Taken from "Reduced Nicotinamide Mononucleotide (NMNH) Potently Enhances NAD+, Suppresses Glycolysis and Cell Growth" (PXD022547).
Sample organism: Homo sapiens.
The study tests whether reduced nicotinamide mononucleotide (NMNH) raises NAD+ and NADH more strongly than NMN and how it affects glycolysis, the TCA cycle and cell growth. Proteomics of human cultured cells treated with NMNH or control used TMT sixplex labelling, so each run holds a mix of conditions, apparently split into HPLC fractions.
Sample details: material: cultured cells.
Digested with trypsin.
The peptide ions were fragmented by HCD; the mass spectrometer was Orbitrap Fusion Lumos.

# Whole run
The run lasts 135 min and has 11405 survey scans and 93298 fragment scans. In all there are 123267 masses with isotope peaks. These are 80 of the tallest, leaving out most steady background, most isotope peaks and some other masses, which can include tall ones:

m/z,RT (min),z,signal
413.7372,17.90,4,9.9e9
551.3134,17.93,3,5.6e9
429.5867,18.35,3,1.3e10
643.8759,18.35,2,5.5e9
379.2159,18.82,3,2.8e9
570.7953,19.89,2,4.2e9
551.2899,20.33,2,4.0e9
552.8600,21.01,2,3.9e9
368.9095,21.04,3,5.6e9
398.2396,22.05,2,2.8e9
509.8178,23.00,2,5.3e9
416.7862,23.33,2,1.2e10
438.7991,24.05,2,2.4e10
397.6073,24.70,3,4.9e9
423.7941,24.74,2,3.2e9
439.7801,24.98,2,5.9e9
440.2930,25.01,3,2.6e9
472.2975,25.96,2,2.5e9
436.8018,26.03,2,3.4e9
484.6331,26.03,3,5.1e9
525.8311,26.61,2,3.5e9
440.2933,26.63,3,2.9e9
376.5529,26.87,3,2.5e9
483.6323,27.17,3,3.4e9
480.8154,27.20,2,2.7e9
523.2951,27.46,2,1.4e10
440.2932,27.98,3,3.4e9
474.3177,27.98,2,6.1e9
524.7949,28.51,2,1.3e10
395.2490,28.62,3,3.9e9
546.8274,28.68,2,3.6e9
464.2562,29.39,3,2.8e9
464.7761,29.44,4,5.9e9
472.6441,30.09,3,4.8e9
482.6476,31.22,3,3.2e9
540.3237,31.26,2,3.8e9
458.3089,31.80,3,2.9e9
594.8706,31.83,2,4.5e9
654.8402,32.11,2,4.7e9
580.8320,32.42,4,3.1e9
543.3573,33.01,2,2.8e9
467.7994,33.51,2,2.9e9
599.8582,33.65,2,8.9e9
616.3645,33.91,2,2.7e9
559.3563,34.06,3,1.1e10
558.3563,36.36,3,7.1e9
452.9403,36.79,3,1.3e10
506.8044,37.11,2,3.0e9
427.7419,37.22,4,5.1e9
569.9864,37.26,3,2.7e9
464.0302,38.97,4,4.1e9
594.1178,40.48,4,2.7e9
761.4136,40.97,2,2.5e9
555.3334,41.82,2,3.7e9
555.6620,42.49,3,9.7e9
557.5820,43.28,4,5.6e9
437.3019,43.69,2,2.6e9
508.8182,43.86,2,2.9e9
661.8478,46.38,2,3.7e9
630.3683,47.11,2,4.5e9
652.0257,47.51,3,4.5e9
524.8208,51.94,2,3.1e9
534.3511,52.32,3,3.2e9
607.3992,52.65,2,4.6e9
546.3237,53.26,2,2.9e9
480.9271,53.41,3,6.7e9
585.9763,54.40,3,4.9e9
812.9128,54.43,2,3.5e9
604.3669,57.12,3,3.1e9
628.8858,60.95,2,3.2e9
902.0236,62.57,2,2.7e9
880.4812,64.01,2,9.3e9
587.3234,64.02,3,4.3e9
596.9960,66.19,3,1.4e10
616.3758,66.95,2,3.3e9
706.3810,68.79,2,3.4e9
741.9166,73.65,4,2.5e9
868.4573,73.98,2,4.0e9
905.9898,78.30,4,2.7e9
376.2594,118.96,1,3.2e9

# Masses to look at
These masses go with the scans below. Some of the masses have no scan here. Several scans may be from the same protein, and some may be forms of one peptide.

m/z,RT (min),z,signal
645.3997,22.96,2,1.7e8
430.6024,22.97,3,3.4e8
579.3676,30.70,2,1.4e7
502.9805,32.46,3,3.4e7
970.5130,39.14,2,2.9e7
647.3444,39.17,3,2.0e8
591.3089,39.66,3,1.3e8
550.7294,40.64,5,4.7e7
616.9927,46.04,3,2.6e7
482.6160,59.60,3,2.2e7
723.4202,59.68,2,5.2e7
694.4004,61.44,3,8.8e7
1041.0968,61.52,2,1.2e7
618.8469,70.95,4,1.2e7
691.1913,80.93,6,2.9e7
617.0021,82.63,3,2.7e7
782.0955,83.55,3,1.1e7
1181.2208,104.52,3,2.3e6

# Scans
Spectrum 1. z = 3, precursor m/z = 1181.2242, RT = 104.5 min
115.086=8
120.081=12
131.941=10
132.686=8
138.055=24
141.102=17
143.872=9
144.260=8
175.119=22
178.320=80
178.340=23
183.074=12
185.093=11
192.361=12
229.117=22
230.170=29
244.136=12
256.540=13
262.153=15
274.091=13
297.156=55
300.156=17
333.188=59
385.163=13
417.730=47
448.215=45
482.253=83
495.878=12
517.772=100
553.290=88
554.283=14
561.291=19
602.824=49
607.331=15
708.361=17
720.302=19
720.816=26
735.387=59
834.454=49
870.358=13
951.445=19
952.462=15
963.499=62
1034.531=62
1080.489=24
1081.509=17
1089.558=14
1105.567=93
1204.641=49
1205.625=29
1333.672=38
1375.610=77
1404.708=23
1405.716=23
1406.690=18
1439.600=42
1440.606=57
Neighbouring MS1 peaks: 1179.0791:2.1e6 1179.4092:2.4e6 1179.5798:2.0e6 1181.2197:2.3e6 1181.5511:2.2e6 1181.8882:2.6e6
What it could be: {"(tmt)-FTEQVEAAVEALSSDPAQPM(ox)DENEFIDASR": "very high"}
From: Catenin alpha-1 (CTNNA1, P35221)
Peak annotations:
115.086=8 ?
120.081=12 F immonium
131.941=10 ?
132.686=8 ?
138.055=24 ?
141.102=17 ?
143.872=9 ?
144.260=8 ?
175.119=22 y1
178.320=80 ?
178.340=23 ?
183.074=12 ?
185.093=11 ?
192.361=12 ?
229.117=22 internal-VE
230.170=29 tag ion
244.136=12 y2-H2O
256.540=13 ?
262.153=15 y2
274.091=13 ?
297.156=55 internal-PAQ
300.156=17 internal-VEA
333.188=59 y3
385.163=13 ?
417.730=47 ?
448.215=45 y4
482.253=83 ?
495.878=12 ?
517.772=100 ?
553.290=88 ?
554.283=14 ?
561.291=19 y5
602.824=49 ?
607.331=15 b3
708.361=17 y6
720.302=19 y12++
720.816=26 ?
735.387=59 b4
834.454=49 b5
870.358=13 ?
951.445=19 y8
952.462=15 ?
963.499=62 b6
1034.531=62 b7
1080.489=24 y9
1081.509=17 ?
1089.558=14 ?
1105.567=93 b8
1204.641=49 b9
1205.625=29 ?
1333.672=38 b10
1375.610=77 y12-CH4SO
1404.708=23 b11
1405.716=23 b11 iso1
1406.690=18 ?
1439.600=42 y12
1440.606=57 y12 iso1

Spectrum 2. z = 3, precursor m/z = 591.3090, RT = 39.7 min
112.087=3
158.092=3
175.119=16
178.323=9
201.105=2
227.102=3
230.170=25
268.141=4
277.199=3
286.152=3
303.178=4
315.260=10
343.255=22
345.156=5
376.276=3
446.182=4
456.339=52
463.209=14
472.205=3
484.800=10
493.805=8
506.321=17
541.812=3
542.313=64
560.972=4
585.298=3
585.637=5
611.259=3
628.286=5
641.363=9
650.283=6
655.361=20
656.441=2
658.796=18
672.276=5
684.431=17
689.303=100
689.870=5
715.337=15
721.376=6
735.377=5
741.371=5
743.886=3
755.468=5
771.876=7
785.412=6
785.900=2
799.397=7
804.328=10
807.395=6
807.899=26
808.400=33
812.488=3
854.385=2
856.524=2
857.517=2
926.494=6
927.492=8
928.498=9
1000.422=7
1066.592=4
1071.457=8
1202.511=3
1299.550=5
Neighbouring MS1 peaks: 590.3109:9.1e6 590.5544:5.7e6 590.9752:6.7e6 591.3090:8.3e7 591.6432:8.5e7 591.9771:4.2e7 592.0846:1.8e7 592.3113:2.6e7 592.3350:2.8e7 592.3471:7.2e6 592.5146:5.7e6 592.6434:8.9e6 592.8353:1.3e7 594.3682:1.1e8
What it could be: {"(tmt)-ILPMAGRDPEC(cam)QR": "very high"}
From: RNA polymerase-associated protein LEO1 (LEO1, Q8WVC0)
Peak annotations:
112.087=3 R-NH3 immonium
158.092=3 y1-NH3
175.119=16 y1
178.323=9 ?
201.105=2 ?
227.102=3 internal-PE
230.170=25 tag ion
268.141=4 ?
277.199=3 ?
286.152=3 y2-NH3
303.178=4 y2
315.260=10 a1
343.255=22 b1
345.156=5 y5++
376.276=3 ?
446.182=4 y3-NH3
456.339=52 b2
463.209=14 y3
472.205=3 y7-NH3++
484.800=10 b7++
493.805=8 ?
506.321=17 ?
541.812=3 ?
542.313=64 b8++
560.972=4 ?
585.298=3 ?
585.637=5 prec-NH3+++
611.259=3 ?
628.286=5 internal-PMAGRD
641.363=9 ?
650.283=6 y11-NH3++
655.361=20 b10++
656.441=2 a4
658.796=18 y11++
672.276=5 y5-NH3
684.431=17 b4
689.303=100 y5
689.870=5 ?
715.337=15 y12++
721.376=6 ?
735.377=5 b11++
741.371=5 ?
743.886=3 ?
755.468=5 b5
771.876=7 ?
785.412=6 ?
785.900=2 ?
799.397=7 b12++
804.328=10 y6
807.395=6 ?
807.899=26 ?
808.400=33 ?
812.488=3 b6
854.385=2 ?
856.524=2 ?
857.517=2 ?
926.494=6 ?
927.492=8 ?
928.498=9 ?
1000.422=7 y8-NH3
1066.592=4 b8-NH3
1071.457=8 y9-NH3
1202.511=3 y10-NH3
1299.550=5 y11-NH3

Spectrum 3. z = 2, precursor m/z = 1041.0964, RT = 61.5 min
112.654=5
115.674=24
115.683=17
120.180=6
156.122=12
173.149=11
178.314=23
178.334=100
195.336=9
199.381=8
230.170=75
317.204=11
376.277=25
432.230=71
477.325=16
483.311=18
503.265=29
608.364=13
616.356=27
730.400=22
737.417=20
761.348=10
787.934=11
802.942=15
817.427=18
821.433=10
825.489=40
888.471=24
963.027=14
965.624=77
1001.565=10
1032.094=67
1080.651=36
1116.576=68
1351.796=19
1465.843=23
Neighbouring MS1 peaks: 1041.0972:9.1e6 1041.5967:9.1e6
What it could be: {"(tmt)-SDALNSAIDK(tmt)MTK(tmt)": "very high"}
From: Catenin alpha-1 (CTNNA1, P35221)
Peak annotations:
112.654=5 ?
115.674=24 ?
115.683=17 ?
120.180=6 ?
156.122=12 ?
173.149=11 ?
178.314=23 ?
178.334=100 ?
195.336=9 ?
199.381=8 ?
230.170=75 tag ion
317.204=11 b1
376.277=25 y1
432.230=71 b2
477.325=16 y2
483.311=18 ?
503.265=29 b3
608.364=13 y3
616.356=27 b4
730.400=22 b5
737.417=20 b10++
761.348=10 ?
787.934=11 ?
802.942=15 b11++
817.427=18 b6
821.433=10 ?
825.489=40 y11++
888.471=24 b7
963.027=14 ?
965.624=77 y4
1001.565=10 ?
1032.094=67 prec-H2O++
1080.651=36 y5
1116.576=68 b9
1351.796=19 y8
1465.843=23 y9

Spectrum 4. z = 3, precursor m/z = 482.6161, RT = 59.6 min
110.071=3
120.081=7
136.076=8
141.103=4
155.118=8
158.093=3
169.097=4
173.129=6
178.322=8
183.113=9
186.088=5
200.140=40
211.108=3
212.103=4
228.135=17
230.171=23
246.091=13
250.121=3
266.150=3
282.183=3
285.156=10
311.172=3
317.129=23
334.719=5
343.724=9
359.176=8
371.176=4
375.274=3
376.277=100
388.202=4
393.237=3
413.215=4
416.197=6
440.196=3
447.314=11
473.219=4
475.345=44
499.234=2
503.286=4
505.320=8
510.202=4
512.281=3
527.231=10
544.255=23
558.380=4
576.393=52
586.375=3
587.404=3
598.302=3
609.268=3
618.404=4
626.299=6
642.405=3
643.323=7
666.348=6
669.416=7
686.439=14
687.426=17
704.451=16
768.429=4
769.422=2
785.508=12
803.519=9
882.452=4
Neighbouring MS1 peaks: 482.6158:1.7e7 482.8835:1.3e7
What it could be: {"NLMNAVVQTVK(tmt)": "very high"}
From: Catenin alpha-1 (CTNNA1, P35221) (or a close relative)
Peak annotations:
110.071=3 ?
120.081=7 ?
136.076=8 ?
141.103=4 ?
155.118=8 ?
158.093=3 internal-NA-CO
169.097=4 ?
173.129=6 ?
178.322=8 ?
183.113=9 ?
186.088=5 internal-NA
200.140=40 a2
211.108=3 b2-NH3
212.103=4 ?
228.135=17 b2
230.171=23 tag ion
246.091=13 internal-MN
250.121=3 ?
266.150=3 ?
282.183=3 ?
285.156=10 internal-NAV
311.172=3 ?
317.129=23 internal-MNA
334.719=5 ?
343.724=9 y4-H2O++
359.176=8 b3
371.176=4 ?
375.274=3 ?
376.277=100 y1
388.202=4 ?
393.237=3 ?
413.215=4 ?
416.197=6 internal-MNAV
440.196=3 ?
447.314=11 ?
473.219=4 b4
475.345=44 y2
499.234=2 ?
503.286=4 ?
505.320=8 ?
510.202=4 ?
512.281=3 ?
527.231=10 b5-NH3
544.255=23 b5
558.380=4 y3-H2O
576.393=52 y3
586.375=3 ?
587.404=3 ?
598.302=3 ?
609.268=3 ?
618.404=4 ?
626.299=6 b6-NH3
642.405=3 ?
643.323=7 b6
666.348=6 ?
669.416=7 ?
686.439=14 y4-H2O
687.426=17 y4-NH3
704.451=16 y4
768.429=4 ?
769.422=2 ?
785.508=12 y5-H2O
803.519=9 y5
882.452=4 ?

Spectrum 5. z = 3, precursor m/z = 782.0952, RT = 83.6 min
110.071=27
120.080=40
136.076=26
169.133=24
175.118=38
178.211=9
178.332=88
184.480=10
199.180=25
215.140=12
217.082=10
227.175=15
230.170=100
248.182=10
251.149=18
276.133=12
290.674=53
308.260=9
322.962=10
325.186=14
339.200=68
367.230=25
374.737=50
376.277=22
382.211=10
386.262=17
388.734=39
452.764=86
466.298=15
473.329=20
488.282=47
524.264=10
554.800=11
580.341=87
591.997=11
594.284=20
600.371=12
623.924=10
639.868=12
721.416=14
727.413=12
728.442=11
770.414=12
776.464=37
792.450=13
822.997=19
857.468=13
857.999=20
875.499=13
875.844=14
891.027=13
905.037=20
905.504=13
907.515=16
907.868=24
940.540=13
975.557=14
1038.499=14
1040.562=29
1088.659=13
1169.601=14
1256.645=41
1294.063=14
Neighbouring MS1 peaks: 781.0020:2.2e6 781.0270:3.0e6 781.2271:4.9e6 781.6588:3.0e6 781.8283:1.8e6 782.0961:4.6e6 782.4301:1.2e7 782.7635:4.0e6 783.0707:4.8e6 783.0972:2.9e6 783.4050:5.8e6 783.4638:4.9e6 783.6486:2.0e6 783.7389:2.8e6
What it could be: {"(tmt)-HVNPVQALSEFK(tmt)AMDSI": "very high"}
From: Catenin alpha-1 (CTNNA1, P35221)
Peak annotations:
110.071=27 H immonium
120.080=40 F immonium
136.076=26 ?
169.133=24 ?
175.118=38 ?
178.211=9 ?
178.332=88 ?
184.480=10 ?
199.180=25 ?
215.140=12 ?
217.082=10 internal-SE
227.175=15 ?
230.170=100 tag ion
248.182=10 ?
251.149=18 ?
276.133=12 ?
290.674=53 b3++
308.260=9 ?
322.962=10 ?
325.186=14 internal-PVQ
339.200=68 b4++
367.230=25 b1
374.737=50 ?
376.277=22 ?
382.211=10 ?
386.262=17 ?
388.734=39 b5++
452.764=86 b6++
466.298=15 b2
473.329=20 ?
488.282=47 b7++
524.264=10 ?
554.800=11 ?
580.341=87 b3
591.997=11 ?
594.284=20 ?
600.371=12 ?
623.924=10 ?
639.868=12 ?
721.416=14 ?
727.413=12 ?
728.442=11 ?
770.414=12 ?
776.464=37 b5
792.450=13 ?
822.997=19 ?
857.468=13 ?
857.999=20 ?
875.499=13 ?
875.844=14 ?
891.027=13 ?
905.037=20 b12++
905.504=13 ?
907.515=16 ?
907.868=24 ?
940.540=13 b13++
975.557=14 b7
1038.499=14 ?
1040.562=29 y7
1088.659=13 ?
1169.601=14 y8
1256.645=41 y9
1294.063=14 ?

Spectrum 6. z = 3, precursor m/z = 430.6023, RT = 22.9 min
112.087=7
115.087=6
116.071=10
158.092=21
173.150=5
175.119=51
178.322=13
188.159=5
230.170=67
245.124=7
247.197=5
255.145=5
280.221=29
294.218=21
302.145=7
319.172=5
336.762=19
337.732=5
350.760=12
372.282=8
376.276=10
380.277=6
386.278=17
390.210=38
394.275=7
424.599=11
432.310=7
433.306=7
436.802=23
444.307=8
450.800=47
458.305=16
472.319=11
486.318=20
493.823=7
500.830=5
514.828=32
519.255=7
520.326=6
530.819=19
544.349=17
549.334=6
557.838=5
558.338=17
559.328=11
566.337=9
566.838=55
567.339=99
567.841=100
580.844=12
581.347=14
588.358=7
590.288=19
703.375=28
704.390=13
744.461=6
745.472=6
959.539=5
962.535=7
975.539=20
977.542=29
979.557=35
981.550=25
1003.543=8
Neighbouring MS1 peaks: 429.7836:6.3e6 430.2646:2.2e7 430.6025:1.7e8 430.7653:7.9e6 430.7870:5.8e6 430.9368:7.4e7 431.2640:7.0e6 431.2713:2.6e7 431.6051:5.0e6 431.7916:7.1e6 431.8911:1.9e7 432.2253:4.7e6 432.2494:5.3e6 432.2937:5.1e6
What it could be: {"(tmt)-K(tmt)IAEAGSR": "very high"}
From: Catenin alpha-1 (CTNNA1, P35221) (or a close relative)
Peak annotations:
112.087=7 R-NH3 immonium
115.087=6 ?
116.071=10 ?
158.092=21 y1-NH3
173.150=5 ?
175.119=51 y1
178.322=13 ?
188.159=5 ?
230.170=67 tag ion
245.124=7 y2-NH3
247.197=5 ?
255.145=5 ?
280.221=29 ?
294.218=21 b1++
302.145=7 y3-NH3
319.172=5 y3
336.762=19 ?
337.732=5 ?
350.760=12 b2++
372.282=8 ?
376.276=10 ?
380.277=6 ?
386.278=17 b3++
390.210=38 y4
394.275=7 ?
424.599=11 prec-H2O+++
432.310=7 ?
433.306=7 ?
436.802=23 ?
444.307=8 ?
450.800=47 b4++
458.305=16 ?
472.319=11 ?
486.318=20 b5++
493.823=7 ?
500.830=5 ?
514.828=32 b6++
519.255=7 y5
520.326=6 ?
530.819=19 ?
544.349=17 ?
549.334=6 b7-H2O++
557.838=5 ?
558.338=17 b7++
559.328=11 ?
566.337=9 ?
566.838=55 ?
567.339=99 ?
567.841=100 ?
580.844=12 ?
581.347=14 ?
588.358=7 ?
590.288=19 y6
703.375=28 y7
704.390=13 ?
744.461=6 ?
745.472=6 ?
959.539=5 ?
962.535=7 ?
975.539=20 ?
977.542=29 ?
979.557=35 ?
981.550=25 ?
1003.543=8 ?

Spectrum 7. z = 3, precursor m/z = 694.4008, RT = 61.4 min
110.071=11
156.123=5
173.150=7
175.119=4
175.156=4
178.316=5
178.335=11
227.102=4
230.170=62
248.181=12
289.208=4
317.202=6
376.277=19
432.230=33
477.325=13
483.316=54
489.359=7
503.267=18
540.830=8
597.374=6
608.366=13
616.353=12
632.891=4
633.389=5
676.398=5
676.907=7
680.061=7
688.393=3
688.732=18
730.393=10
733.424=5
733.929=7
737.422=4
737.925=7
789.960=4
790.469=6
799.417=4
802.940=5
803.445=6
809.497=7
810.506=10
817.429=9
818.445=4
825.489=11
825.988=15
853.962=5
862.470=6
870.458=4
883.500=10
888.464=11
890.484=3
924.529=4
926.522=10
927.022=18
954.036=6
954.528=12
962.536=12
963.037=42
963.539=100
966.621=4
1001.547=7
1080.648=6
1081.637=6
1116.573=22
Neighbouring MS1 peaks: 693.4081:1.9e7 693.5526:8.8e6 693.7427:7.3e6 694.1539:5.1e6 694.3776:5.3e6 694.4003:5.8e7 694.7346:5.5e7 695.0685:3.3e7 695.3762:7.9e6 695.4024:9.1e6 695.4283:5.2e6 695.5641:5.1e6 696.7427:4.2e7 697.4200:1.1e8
The same neutral mass as scan 3, in a different charge state and at about the same time. Shared peaks include that scan's b9, b10++, b11++, y1, y2, y3, y5 and y11++.
What it could be: {"(tmt)-SDALNSAIDK(tmt)MTK(tmt)": "very high"}
From: Catenin alpha-1 (CTNNA1, P35221)
Peak annotations:
110.071=11 ?
156.123=5 ?
173.150=7 ?
175.119=4 ?
175.156=4 ?
178.316=5 ?
178.335=11 ?
227.102=4 ?
230.170=62 tag ion
248.181=12 ?
289.208=4 a1
317.202=6 b1
376.277=19 y1
432.230=33 b2
477.325=13 y2
483.316=54 y4++
489.359=7 ?
503.267=18 b3
540.830=8 y5++
597.374=6 y6++
608.366=13 y3
616.353=12 b4
632.891=4 y7++
633.389=5 y7++ iso1
676.398=5 y8++
676.907=7 ?
680.061=7 ?
688.393=3 prec-H2O+++
688.732=18 prec-NH3+++
730.393=10 b5
733.424=5 y9++
733.929=7 y9++ iso1
737.422=4 b10++
737.925=7 b10++ iso1
789.960=4 y10++
790.469=6 ?
799.417=4 b6-H2O
802.940=5 b11++
803.445=6 b11++ iso1
809.497=7 ?
810.506=10 ?
817.429=9 b6
818.445=4 ?
825.489=11 y11++
825.988=15 y11++ iso1
853.962=5 ?
862.470=6 ?
870.458=4 b7-H2O
883.500=10 ?
888.464=11 b7
890.484=3 ?
924.529=4 ?
926.522=10 ?
927.022=18 ?
954.036=6 ?
954.528=12 ?
962.536=12 ?
963.037=42 ?
963.539=100 ?
966.621=4 ?
1001.547=7 b8
1080.648=6 y5
1081.637=6 ?
1116.573=22 b9

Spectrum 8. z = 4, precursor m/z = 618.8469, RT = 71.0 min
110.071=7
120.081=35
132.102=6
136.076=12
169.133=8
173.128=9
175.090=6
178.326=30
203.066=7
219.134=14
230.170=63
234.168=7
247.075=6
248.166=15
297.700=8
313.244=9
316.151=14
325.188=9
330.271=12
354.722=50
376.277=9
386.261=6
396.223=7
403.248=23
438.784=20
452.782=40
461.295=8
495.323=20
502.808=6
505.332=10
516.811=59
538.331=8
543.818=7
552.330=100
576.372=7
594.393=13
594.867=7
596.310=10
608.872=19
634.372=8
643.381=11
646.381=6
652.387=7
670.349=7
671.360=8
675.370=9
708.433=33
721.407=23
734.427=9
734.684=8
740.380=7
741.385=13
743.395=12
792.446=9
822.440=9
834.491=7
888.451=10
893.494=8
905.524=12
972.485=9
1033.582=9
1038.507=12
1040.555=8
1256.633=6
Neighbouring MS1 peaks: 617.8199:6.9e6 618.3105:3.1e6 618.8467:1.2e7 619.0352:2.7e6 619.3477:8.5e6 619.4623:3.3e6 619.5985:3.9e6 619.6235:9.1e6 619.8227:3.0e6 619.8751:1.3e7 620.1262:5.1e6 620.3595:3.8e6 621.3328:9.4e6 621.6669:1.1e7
Relative to scan 5, this peptide measures about 128.09 Da heavier. The peaks in common include that scan's y9. Shifted by that mass, divided by the ion's charge: scan 5's b1 to 495.323 (b2 here), b2 to 594.393 (b3 here), b3 to 708.433 (b4 here), b3++ to 354.722 (b4++ here), b4++ to 403.248 (b5++ here).
What it could be: {"K(tmt)HVNPVQALSEFK(tmt)AMDSI": "low", "(tmt)-KHVNPVQALSEFK(tmt)AMDSI": "low"}
Localization is not certain.
From: Catenin alpha-1 (CTNNA1, P35221)
Peak annotations (top candidate):
110.071=7 H immonium
120.081=35 F immonium
132.102=6 y1
136.076=12 ?
169.133=8 ?
173.128=9 ?
175.090=6 ?
178.326=30 ?
203.066=7 internal-DS
219.134=14 y2
230.170=63 tag ion
234.168=7 ?
247.075=6 internal-MD
248.166=15 b2++
297.700=8 b3++
313.244=9 ?
316.151=14 y3-H2O
325.188=9 internal-PVQ
330.271=12 a1
354.722=50 b4++
376.277=9 ?
386.261=6 ?
396.223=7 internal-PVQA
403.248=23 b5++
438.784=20 ?
452.782=40 b6++
461.295=8 ?
495.323=20 b2
502.808=6 ?
505.332=10 internal-FK(tmt)
516.811=59 b7++
538.331=8 ?
543.818=7 b8-NH3++
552.330=100 b8++
576.372=7 internal-FK(tmt)A
594.393=13 b3
594.867=7 ?
596.310=10 ?
608.872=19 b9++
634.372=8 internal-EFK(tmt)
643.381=11 b10-H2O++
646.381=6 b13+++
652.387=7 b10++
670.349=7 ?
671.360=8 ?
675.370=9 internal-K(tmt)AMD
708.433=33 b4
721.407=23 internal-SEFK(tmt)
734.427=9 ?
734.684=8 ?
740.380=7 ?
741.385=13 ?
743.395=12 ?
792.446=9 ?
822.440=9 ?
834.491=7 ?
888.451=10 ?
893.494=8 y6
905.524=12 ?
972.485=9 ?
1033.582=9 ?
1038.507=12 ?
1040.555=8 ?
1256.633=6 y9

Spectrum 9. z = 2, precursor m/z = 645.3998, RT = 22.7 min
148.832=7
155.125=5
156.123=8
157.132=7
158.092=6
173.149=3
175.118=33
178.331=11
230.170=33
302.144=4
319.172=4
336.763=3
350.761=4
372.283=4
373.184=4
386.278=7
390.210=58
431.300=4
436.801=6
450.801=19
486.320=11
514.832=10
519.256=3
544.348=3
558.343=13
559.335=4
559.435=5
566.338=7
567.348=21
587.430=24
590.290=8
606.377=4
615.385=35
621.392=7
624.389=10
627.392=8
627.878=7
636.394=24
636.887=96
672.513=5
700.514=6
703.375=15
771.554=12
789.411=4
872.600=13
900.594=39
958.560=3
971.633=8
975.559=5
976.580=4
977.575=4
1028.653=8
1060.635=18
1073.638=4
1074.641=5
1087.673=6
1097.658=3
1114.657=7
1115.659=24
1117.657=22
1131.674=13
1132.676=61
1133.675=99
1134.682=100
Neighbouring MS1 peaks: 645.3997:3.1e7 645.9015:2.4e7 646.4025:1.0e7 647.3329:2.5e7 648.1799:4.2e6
The same neutral mass as scan 6, at another charge and at about the same time. Shared peaks include that scan's b6++, b7++, y1, y3, y4, y5, y6 and y7.
What it could be: {"(tmt)-K(tmt)IAEAGSR": "very high"}
From: Catenin alpha-1 (CTNNA1, P35221) (or a close relative)
Peak annotations:
148.832=7 ?
155.125=5 ?
156.123=8 ?
157.132=7 ?
158.092=6 y1-NH3
173.149=3 ?
175.118=33 y1
178.331=11 ?
230.170=33 tag ion
302.144=4 y3-NH3
319.172=4 y3
336.763=3 ?
350.761=4 ?
372.283=4 ?
373.184=4 y4-NH3
386.278=7 ?
390.210=58 y4
431.300=4 ?
436.801=6 ?
450.801=19 b4++
486.320=11 b5++
514.832=10 b6++
519.256=3 y5
544.348=3 ?
558.343=13 b7++
559.335=4 ?
559.435=5 a1
566.338=7 ?
567.348=21 ?
587.430=24 b1
590.290=8 y6
606.377=4 ?
615.385=35 ?
621.392=7 ?
624.389=10 ?
627.392=8 ?
627.878=7 ?
636.394=24 prec-H2O++
636.887=96 prec-NH3++
672.513=5 a2
700.514=6 b2
703.375=15 y7
771.554=12 b3
789.411=4 ?
872.600=13 a4
900.594=39 b4
958.560=3 ?
971.633=8 b5
975.559=5 ?
976.580=4 ?
977.575=4 ?
1028.653=8 b6
1060.635=18 ?
1073.638=4 ?
1074.641=5 ?
1087.673=6 ?
1097.658=3 ?
1114.657=7 ?
1115.659=24 ?
1117.657=22 ?
1131.674=13 ?
1132.676=61 ?
1133.675=99 ?
1134.682=100 ?

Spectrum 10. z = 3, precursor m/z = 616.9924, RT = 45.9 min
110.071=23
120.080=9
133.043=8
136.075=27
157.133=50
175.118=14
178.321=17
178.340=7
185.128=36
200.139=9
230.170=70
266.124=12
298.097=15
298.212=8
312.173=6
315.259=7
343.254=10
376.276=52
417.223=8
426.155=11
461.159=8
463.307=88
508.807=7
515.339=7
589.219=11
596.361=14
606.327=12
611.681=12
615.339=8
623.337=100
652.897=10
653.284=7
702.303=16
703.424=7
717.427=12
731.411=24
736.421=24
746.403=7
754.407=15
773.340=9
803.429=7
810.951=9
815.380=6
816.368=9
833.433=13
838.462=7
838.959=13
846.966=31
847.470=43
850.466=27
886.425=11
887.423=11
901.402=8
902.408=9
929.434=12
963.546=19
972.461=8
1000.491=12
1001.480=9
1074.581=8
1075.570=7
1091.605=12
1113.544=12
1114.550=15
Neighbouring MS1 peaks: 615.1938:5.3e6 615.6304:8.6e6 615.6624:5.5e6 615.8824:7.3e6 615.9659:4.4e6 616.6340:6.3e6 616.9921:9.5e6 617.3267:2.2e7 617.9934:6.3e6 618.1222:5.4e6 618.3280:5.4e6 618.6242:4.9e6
What it could be: {"IALYC(cam)HQLNIC(cam)SK(tmt)": "very high"}
From: Catenin alpha-1 (CTNNA1, P35221) (or a close relative)
Peak annotations:
110.071=23 H immonium
120.080=9 ?
133.043=8 C(cam) immonium
136.075=27 Y immonium
157.133=50 a2
175.118=14 ?
178.321=17 ?
178.340=7 ?
185.128=36 b2
200.139=9 ?
230.170=70 tag ion
266.124=12 internal-HQ
298.097=15 internal-C(cam)H
298.212=8 b3
312.173=6 y3++
315.259=7 ?
343.254=10 ?
376.276=52 y1
417.223=8 y5-NH3++
426.155=11 internal-C(cam)HQ
461.159=8 internal-YC(cam)H
463.307=88 y2
508.807=7 ?
515.339=7 ?
589.219=11 internal-YC(cam)HQ
596.361=14 ?
606.327=12 y8-NH3++
611.681=12 ?
615.339=8 ?
623.337=100 y3
652.897=10 ?
653.284=7 ?
702.303=16 ?
703.424=7 ?
717.427=12 ?
731.411=24 ?
736.421=24 y4
746.403=7 ?
754.407=15 ?
773.340=9 ?
803.429=7 ?
810.951=9 ?
815.380=6 ?
816.368=9 ?
833.433=13 y5-NH3
838.462=7 ?
838.959=13 ?
846.966=31 ?
847.470=43 ?
850.466=27 y5
886.425=11 b7
887.423=11 b7 iso1
901.402=8 ?
902.408=9 ?
929.434=12 ?
963.546=19 y6
972.461=8 ?
1000.491=12 ?
1001.480=9 ?
1074.581=8 y7-NH3
1075.570=7 ?
1091.605=12 y7
1113.544=12 b9
1114.550=15 b9 iso1

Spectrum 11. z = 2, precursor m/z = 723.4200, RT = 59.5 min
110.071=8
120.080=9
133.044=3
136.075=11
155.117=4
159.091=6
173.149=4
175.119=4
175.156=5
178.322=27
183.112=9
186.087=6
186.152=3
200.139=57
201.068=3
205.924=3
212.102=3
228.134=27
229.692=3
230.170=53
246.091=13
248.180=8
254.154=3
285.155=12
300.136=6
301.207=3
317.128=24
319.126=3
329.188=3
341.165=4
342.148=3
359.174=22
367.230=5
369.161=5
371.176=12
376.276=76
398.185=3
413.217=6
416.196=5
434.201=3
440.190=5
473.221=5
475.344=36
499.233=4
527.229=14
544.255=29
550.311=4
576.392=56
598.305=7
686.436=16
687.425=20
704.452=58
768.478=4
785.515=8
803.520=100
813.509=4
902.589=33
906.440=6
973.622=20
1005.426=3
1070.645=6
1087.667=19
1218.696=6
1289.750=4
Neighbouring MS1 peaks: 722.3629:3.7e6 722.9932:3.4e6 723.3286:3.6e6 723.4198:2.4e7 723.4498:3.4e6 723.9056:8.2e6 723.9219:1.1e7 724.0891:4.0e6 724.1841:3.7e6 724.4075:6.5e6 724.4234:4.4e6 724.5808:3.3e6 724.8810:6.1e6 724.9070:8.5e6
The same neutral mass as scan 4, at another charge and at about the same time. The peaks in common include that scan's b3, b4, b5, y1, y2, y3, y4 and y5.
What it could be: {"NLMNAVVQTVK(tmt)": "very high"}
From: Catenin alpha-1 (CTNNA1, P35221) (or a close relative)
Peak annotations:
110.071=8 ?
120.080=9 ?
133.044=3 ?
136.075=11 ?
155.117=4 ?
159.091=6 ?
173.149=4 ?
175.119=4 ?
175.156=5 ?
178.322=27 ?
183.112=9 ?
186.087=6 internal-NA
186.152=3 ?
200.139=57 a2
201.068=3 ?
205.924=3 ?
212.102=3 ?
228.134=27 b2
229.692=3 ?
230.170=53 tag ion
246.091=13 internal-MN
248.180=8 ?
254.154=3 ?
285.155=12 internal-NAV
300.136=6 ?
301.207=3 ?
317.128=24 internal-MNA
319.126=3 ?
329.188=3 ?
341.165=4 b3-H2O
342.148=3 b3-NH3
359.174=22 b3
367.230=5 ?
369.161=5 ?
371.176=12 ?
376.276=76 y1
398.185=3 ?
413.217=6 ?
416.196=5 internal-MNAV
434.201=3 ?
440.190=5 ?
473.221=5 b4
475.344=36 y2
499.233=4 ?
527.229=14 b5-NH3
544.255=29 b5
550.311=4 ?
576.392=56 y3
598.305=7 ?
686.436=16 y4-H2O
687.425=20 y4-NH3
704.452=58 y4
768.478=4 ?
785.515=8 y5-H2O
803.520=100 y5
813.509=4 ?
902.589=33 y6
906.440=6 ?
973.622=20 y7
1005.426=3 ?
1070.645=6 y8-NH3
1087.667=19 y8
1218.696=6 ?
1289.750=4 ?

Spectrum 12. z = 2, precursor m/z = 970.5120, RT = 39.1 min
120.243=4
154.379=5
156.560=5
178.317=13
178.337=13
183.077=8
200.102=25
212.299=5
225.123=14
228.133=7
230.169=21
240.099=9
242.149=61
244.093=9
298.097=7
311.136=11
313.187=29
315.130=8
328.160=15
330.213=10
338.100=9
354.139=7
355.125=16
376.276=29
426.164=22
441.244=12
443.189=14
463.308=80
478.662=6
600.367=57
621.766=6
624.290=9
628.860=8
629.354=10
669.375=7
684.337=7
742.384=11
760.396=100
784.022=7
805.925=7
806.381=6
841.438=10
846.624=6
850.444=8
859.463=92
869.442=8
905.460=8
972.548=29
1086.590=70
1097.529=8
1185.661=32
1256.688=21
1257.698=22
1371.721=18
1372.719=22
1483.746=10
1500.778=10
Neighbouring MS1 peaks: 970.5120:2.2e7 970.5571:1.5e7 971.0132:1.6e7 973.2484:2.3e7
What it could be: {"LQAQQDAVNIVC(cam)HSK(tmt)": "very high"}
From: 26S proteasome non-ATPase regulatory subunit 4 (PSMD4, P55036)
Peak annotations:
120.243=4 ?
154.379=5 ?
156.560=5 ?
178.317=13 ?
178.337=13 ?
183.077=8 ?
200.102=25 internal-QA
212.299=5 ?
225.123=14 b2-NH3
228.133=7 internal-NI
230.169=21 tag ion
240.099=9 ?
242.149=61 b2
244.093=9 internal-QD
298.097=7 internal-C(cam)H
311.136=11 ?
313.187=29 b3
315.130=8 internal-QDA
328.160=15 internal-QAQ
330.213=10 ?
338.100=9 ?
354.139=7 ?
355.125=16 ?
376.276=29 y1
426.164=22 ?
441.244=12 b4
443.189=14 internal-AQQD
463.308=80 y2
478.662=6 ?
600.367=57 y3
621.766=6 ?
624.290=9 ?
628.860=8 y9++
629.354=10 ?
669.375=7 ?
684.337=7 b6
742.384=11 y4-H2O
760.396=100 y4
784.022=7 ?
805.925=7 ?
806.381=6 ?
841.438=10 y13-NH3++
846.624=6 ?
850.444=8 ?
859.463=92 y5
869.442=8 ?
905.460=8 y14-NH3++
972.548=29 y6
1086.590=70 y7
1097.529=8 ?
1185.661=32 y8
1256.688=21 y9
1257.698=22 y9 iso1
1371.721=18 y10
1372.719=22 y10 iso1
1483.746=10 ?
1500.778=10 ?

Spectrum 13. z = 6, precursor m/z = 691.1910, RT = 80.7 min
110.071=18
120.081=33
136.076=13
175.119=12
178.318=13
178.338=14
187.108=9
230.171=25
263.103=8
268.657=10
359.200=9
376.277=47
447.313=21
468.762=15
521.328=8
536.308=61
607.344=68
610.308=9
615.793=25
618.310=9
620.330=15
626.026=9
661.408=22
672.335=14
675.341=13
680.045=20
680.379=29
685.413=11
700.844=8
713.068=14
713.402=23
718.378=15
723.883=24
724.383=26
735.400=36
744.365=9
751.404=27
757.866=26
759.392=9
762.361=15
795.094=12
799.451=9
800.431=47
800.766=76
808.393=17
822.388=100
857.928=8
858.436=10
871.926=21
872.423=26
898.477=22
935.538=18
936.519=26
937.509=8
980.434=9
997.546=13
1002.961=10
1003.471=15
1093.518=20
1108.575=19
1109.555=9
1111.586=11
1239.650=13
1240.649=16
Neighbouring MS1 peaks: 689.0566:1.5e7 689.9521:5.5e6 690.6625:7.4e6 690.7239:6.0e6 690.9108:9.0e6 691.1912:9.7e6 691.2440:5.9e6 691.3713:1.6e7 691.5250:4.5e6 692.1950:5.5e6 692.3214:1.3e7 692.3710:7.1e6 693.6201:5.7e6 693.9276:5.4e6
What it could be: {"(tmt)-WSDGSMSLHLGNEVFDVYK(tmt)APLQGDHNHLFIR as its M+1 isotope": "very high"}
From: RNA polymerase-associated protein LEO1 (LEO1, Q8WVC0)
Peak annotations:
110.071=18 H immonium
120.081=33 F immonium
136.076=13 Y immonium
175.119=12 y1
178.318=13 ?
178.338=14 ?
187.108=9 ?
230.171=25 tag ion
263.103=8 internal-FD
268.657=10 ?
359.200=9 ?
376.277=47 ?
447.313=21 ?
468.762=15 y7++
521.328=8 internal-YK(tmt)
536.308=61 ?
607.344=68 ?
610.308=9 y10-NH3++
615.793=25 b9++
618.310=9 b3
620.330=15 ?
626.026=9 ?
661.408=22 ?
672.335=14 b10++
675.341=13 ?
680.045=20 y15+++
680.379=29 y15+++ iso1
685.413=11 y5
700.844=8 b11++
713.068=14 y16+++
713.402=23 y16+++ iso1
718.378=15 ?
723.883=24 y12++
724.383=26 y12++ iso1
735.400=36 ?
744.365=9 ?
751.404=27 y17+++
757.866=26 b12++
759.392=9 y13++
762.361=15 b5
795.094=12 ?
799.451=9 y6
800.431=47 y18+++
800.766=76 y18+++ iso1
808.393=17 ?
822.388=100 b13++
857.928=8 ?
858.436=10 ?
871.926=21 b14++
872.423=26 b14++ iso1
898.477=22 ?
935.538=18 ?
936.519=26 y7
937.509=8 ?
980.434=9 b7
997.546=13 ?
1002.961=10 b16++
1003.471=15 b16++ iso1
1093.518=20 b8
1108.575=19 y9
1109.555=9 ?
1111.586=11 ?
1239.650=13 ?
1240.649=16 ?

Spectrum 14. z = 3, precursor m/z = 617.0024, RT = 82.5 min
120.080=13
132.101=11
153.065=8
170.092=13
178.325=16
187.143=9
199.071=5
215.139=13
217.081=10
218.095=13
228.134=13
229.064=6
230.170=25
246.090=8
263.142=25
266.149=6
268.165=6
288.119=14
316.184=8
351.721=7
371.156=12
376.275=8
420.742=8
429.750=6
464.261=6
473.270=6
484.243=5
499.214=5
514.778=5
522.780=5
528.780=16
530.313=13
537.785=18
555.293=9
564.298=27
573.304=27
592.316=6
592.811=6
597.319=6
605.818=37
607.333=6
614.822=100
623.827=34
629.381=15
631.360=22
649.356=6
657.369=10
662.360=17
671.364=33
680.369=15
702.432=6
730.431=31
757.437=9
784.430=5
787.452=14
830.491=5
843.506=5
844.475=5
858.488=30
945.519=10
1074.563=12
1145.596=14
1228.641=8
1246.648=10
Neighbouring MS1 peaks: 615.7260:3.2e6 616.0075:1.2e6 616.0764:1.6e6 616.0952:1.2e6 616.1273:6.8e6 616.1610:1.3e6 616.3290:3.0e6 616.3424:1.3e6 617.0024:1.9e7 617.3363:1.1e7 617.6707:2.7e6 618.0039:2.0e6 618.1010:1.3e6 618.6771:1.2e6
What it could be: no confident match

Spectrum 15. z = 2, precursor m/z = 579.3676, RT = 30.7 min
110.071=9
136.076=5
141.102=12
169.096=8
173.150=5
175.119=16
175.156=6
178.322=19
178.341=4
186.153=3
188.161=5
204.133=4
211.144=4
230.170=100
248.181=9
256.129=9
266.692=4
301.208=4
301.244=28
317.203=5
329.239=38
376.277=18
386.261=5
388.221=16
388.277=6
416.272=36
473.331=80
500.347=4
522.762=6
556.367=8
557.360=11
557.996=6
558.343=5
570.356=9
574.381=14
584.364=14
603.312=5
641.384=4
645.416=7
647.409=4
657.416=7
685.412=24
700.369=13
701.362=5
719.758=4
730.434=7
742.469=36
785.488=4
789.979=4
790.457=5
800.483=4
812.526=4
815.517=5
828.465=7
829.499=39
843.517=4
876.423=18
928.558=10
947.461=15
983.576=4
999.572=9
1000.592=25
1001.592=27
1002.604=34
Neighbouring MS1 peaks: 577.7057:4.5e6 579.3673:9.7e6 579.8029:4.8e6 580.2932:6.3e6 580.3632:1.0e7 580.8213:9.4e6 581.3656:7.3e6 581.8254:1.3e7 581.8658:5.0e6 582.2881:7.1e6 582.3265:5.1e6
What it could be: {"(tmt)-VSPATPK(tmt)": "very high"}
From: Probable fibrosin-1 (FBRS, Q9HAH7)
Peak annotations:
110.071=9 ?
136.076=5 ?
141.102=12 internal-PA-CO
169.096=8 internal-PA
173.150=5 ?
175.119=16 ?
175.156=6 ?
178.322=19 ?
178.341=4 ?
186.153=3 ?
188.161=5 ?
204.133=4 ?
211.144=4 ?
230.170=100 tag ion
248.181=9 ?
256.129=9 internal-SPA
266.692=4 ?
301.208=4 ?
301.244=28 a1
317.203=5 ?
329.239=38 b1
376.277=18 y1
386.261=5 ?
388.221=16 ?
388.277=6 a2
416.272=36 b2
473.331=80 y2
500.347=4 ?
522.762=6 ?
556.367=8 y3-H2O
557.360=11 ?
557.996=6 ?
558.343=5 ?
570.356=9 ?
574.381=14 y3
584.364=14 b4
603.312=5 ?
641.384=4 ?
645.416=7 y4
647.409=4 ?
657.416=7 a5
685.412=24 b5
700.369=13 ?
701.362=5 ?
719.758=4 ?
730.434=7 ?
742.469=36 y5
785.488=4 ?
789.979=4 ?
790.457=5 ?
800.483=4 ?
812.526=4 ?
815.517=5 ?
828.465=7 ?
829.499=39 y6
843.517=4 ?
876.423=18 ?
928.558=10 ?
947.461=15 ?
983.576=4 ?
999.572=9 ?
1000.592=25 ?
1001.592=27 ?
1002.604=34 ?

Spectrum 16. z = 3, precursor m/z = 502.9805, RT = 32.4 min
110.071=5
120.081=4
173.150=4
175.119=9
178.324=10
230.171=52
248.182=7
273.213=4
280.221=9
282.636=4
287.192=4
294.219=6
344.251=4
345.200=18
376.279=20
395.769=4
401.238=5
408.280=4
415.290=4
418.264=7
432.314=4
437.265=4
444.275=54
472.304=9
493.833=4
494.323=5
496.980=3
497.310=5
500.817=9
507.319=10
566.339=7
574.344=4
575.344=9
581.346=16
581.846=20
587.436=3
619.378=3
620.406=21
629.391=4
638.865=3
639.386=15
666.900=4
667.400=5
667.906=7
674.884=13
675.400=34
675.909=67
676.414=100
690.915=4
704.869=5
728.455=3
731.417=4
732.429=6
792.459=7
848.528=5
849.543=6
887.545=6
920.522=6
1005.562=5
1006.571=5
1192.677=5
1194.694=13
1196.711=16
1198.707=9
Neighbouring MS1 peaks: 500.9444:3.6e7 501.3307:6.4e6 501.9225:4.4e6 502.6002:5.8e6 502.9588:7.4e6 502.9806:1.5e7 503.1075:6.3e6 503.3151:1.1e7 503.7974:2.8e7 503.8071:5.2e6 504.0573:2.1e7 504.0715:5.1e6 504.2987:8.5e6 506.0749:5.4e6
What it could be: {"(tmt)-K(tmt)QGDLMK(tmt)": "very high"}
From: Catenin alpha-1 (CTNNA1, P35221)
Peak annotations:
110.071=5 ?
120.081=4 ?
173.150=4 ?
175.119=9 ?
178.324=10 ?
230.171=52 tag ion
248.182=7 ?
273.213=4 ?
280.221=9 ?
282.636=4 ?
287.192=4 ?
294.219=6 b1++
344.251=4 ?
345.200=18 ?
376.279=20 y1
395.769=4 ?
401.238=5 ?
408.280=4 ?
415.290=4 ?
418.264=7 ?
432.314=4 ?
437.265=4 ?
444.275=54 b4++
472.304=9 ?
493.833=4 ?
494.323=5 ?
496.980=3 prec-H2O+++
497.310=5 prec-NH3+++
500.817=9 b5++
507.319=10 y2
566.339=7 b6++
574.344=4 ?
575.344=9 ?
581.346=16 ?
581.846=20 ?
587.436=3 b1
619.378=3 ?
620.406=21 y3
629.391=4 ?
638.865=3 ?
639.386=15 ?
666.900=4 ?
667.400=5 ?
667.906=7 ?
674.884=13 ?
675.400=34 ?
675.909=67 ?
676.414=100 ?
690.915=4 ?
704.869=5 ?
728.455=3 ?
731.417=4 ?
732.429=6 ?
792.459=7 y5
848.528=5 ?
849.543=6 ?
887.545=6 b4
920.522=6 y6
1005.562=5 ?
1006.571=5 ?
1192.677=5 ?
1194.694=13 ?
1196.711=16 ?
1198.707=9 ?

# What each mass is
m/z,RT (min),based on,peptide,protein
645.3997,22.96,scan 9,(tmt)-K(tmt)IAEAGSR,CTNNA1 (or a close relative)
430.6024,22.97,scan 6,(tmt)-K(tmt)IAEAGSR,CTNNA1 (or a close relative)
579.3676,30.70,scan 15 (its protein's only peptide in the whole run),(tmt)-VSPATPK(tmt),FBRS (rests on one peptide)
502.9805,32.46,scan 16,(tmt)-K(tmt)QGDLMK(tmt),CTNNA1
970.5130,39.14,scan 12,LQAQQDAVNIVC(cam)HSK(tmt),PSMD4
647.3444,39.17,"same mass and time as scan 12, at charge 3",LQAQQDAVNIVC(cam)HSK(tmt),PSMD4
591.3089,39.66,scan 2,(tmt)-ILPMAGRDPEC(cam)QR,LEO1
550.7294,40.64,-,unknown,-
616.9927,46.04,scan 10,IALYC(cam)HQLNIC(cam)SK(tmt),CTNNA1 (or a close relative)
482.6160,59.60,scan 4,NLMNAVVQTVK(tmt),CTNNA1 (or a close relative)
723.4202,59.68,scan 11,NLMNAVVQTVK(tmt),CTNNA1 (or a close relative)
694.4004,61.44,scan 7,(tmt)-SDALNSAIDK(tmt)MTK(tmt),CTNNA1
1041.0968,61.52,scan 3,(tmt)-SDALNSAIDK(tmt)MTK(tmt),CTNNA1
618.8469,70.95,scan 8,K(tmt)HVNPVQALSEFK(tmt)AMDSI (site uncertain),CTNNA1
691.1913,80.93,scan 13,(tmt)-WSDGSMSLHLGNEVFDVYK(tmt)APLQGDHNHLFIR as its M+1 isotope,LEO1
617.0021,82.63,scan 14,unknown,-
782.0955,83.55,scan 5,(tmt)-HVNPVQALSEFK(tmt)AMDSI,CTNNA1
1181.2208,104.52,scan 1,(tmt)-FTEQVEAAVEALSSDPAQPM(ox)DENEFIDASR,CTNNA1

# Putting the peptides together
- Scans 1, 3, 4, 5, 6, 7, 8, 9, 10, 11 and 16: 8 peptides of Catenin alpha-1 (CTNNA1, P35221). These scans cover residues 99-105, 361-373, 587-616, 748-755, 783-795, 824-834 and 889-906 of its 906 residues. 3 of the peptides could also come from a close relative.
- Scans 2 and 13: 2 peptides of RNA polymerase-associated protein LEO1 (LEO1, Q8WVC0). These scans cover residues 443-474 and 520-532 of its 666 residues.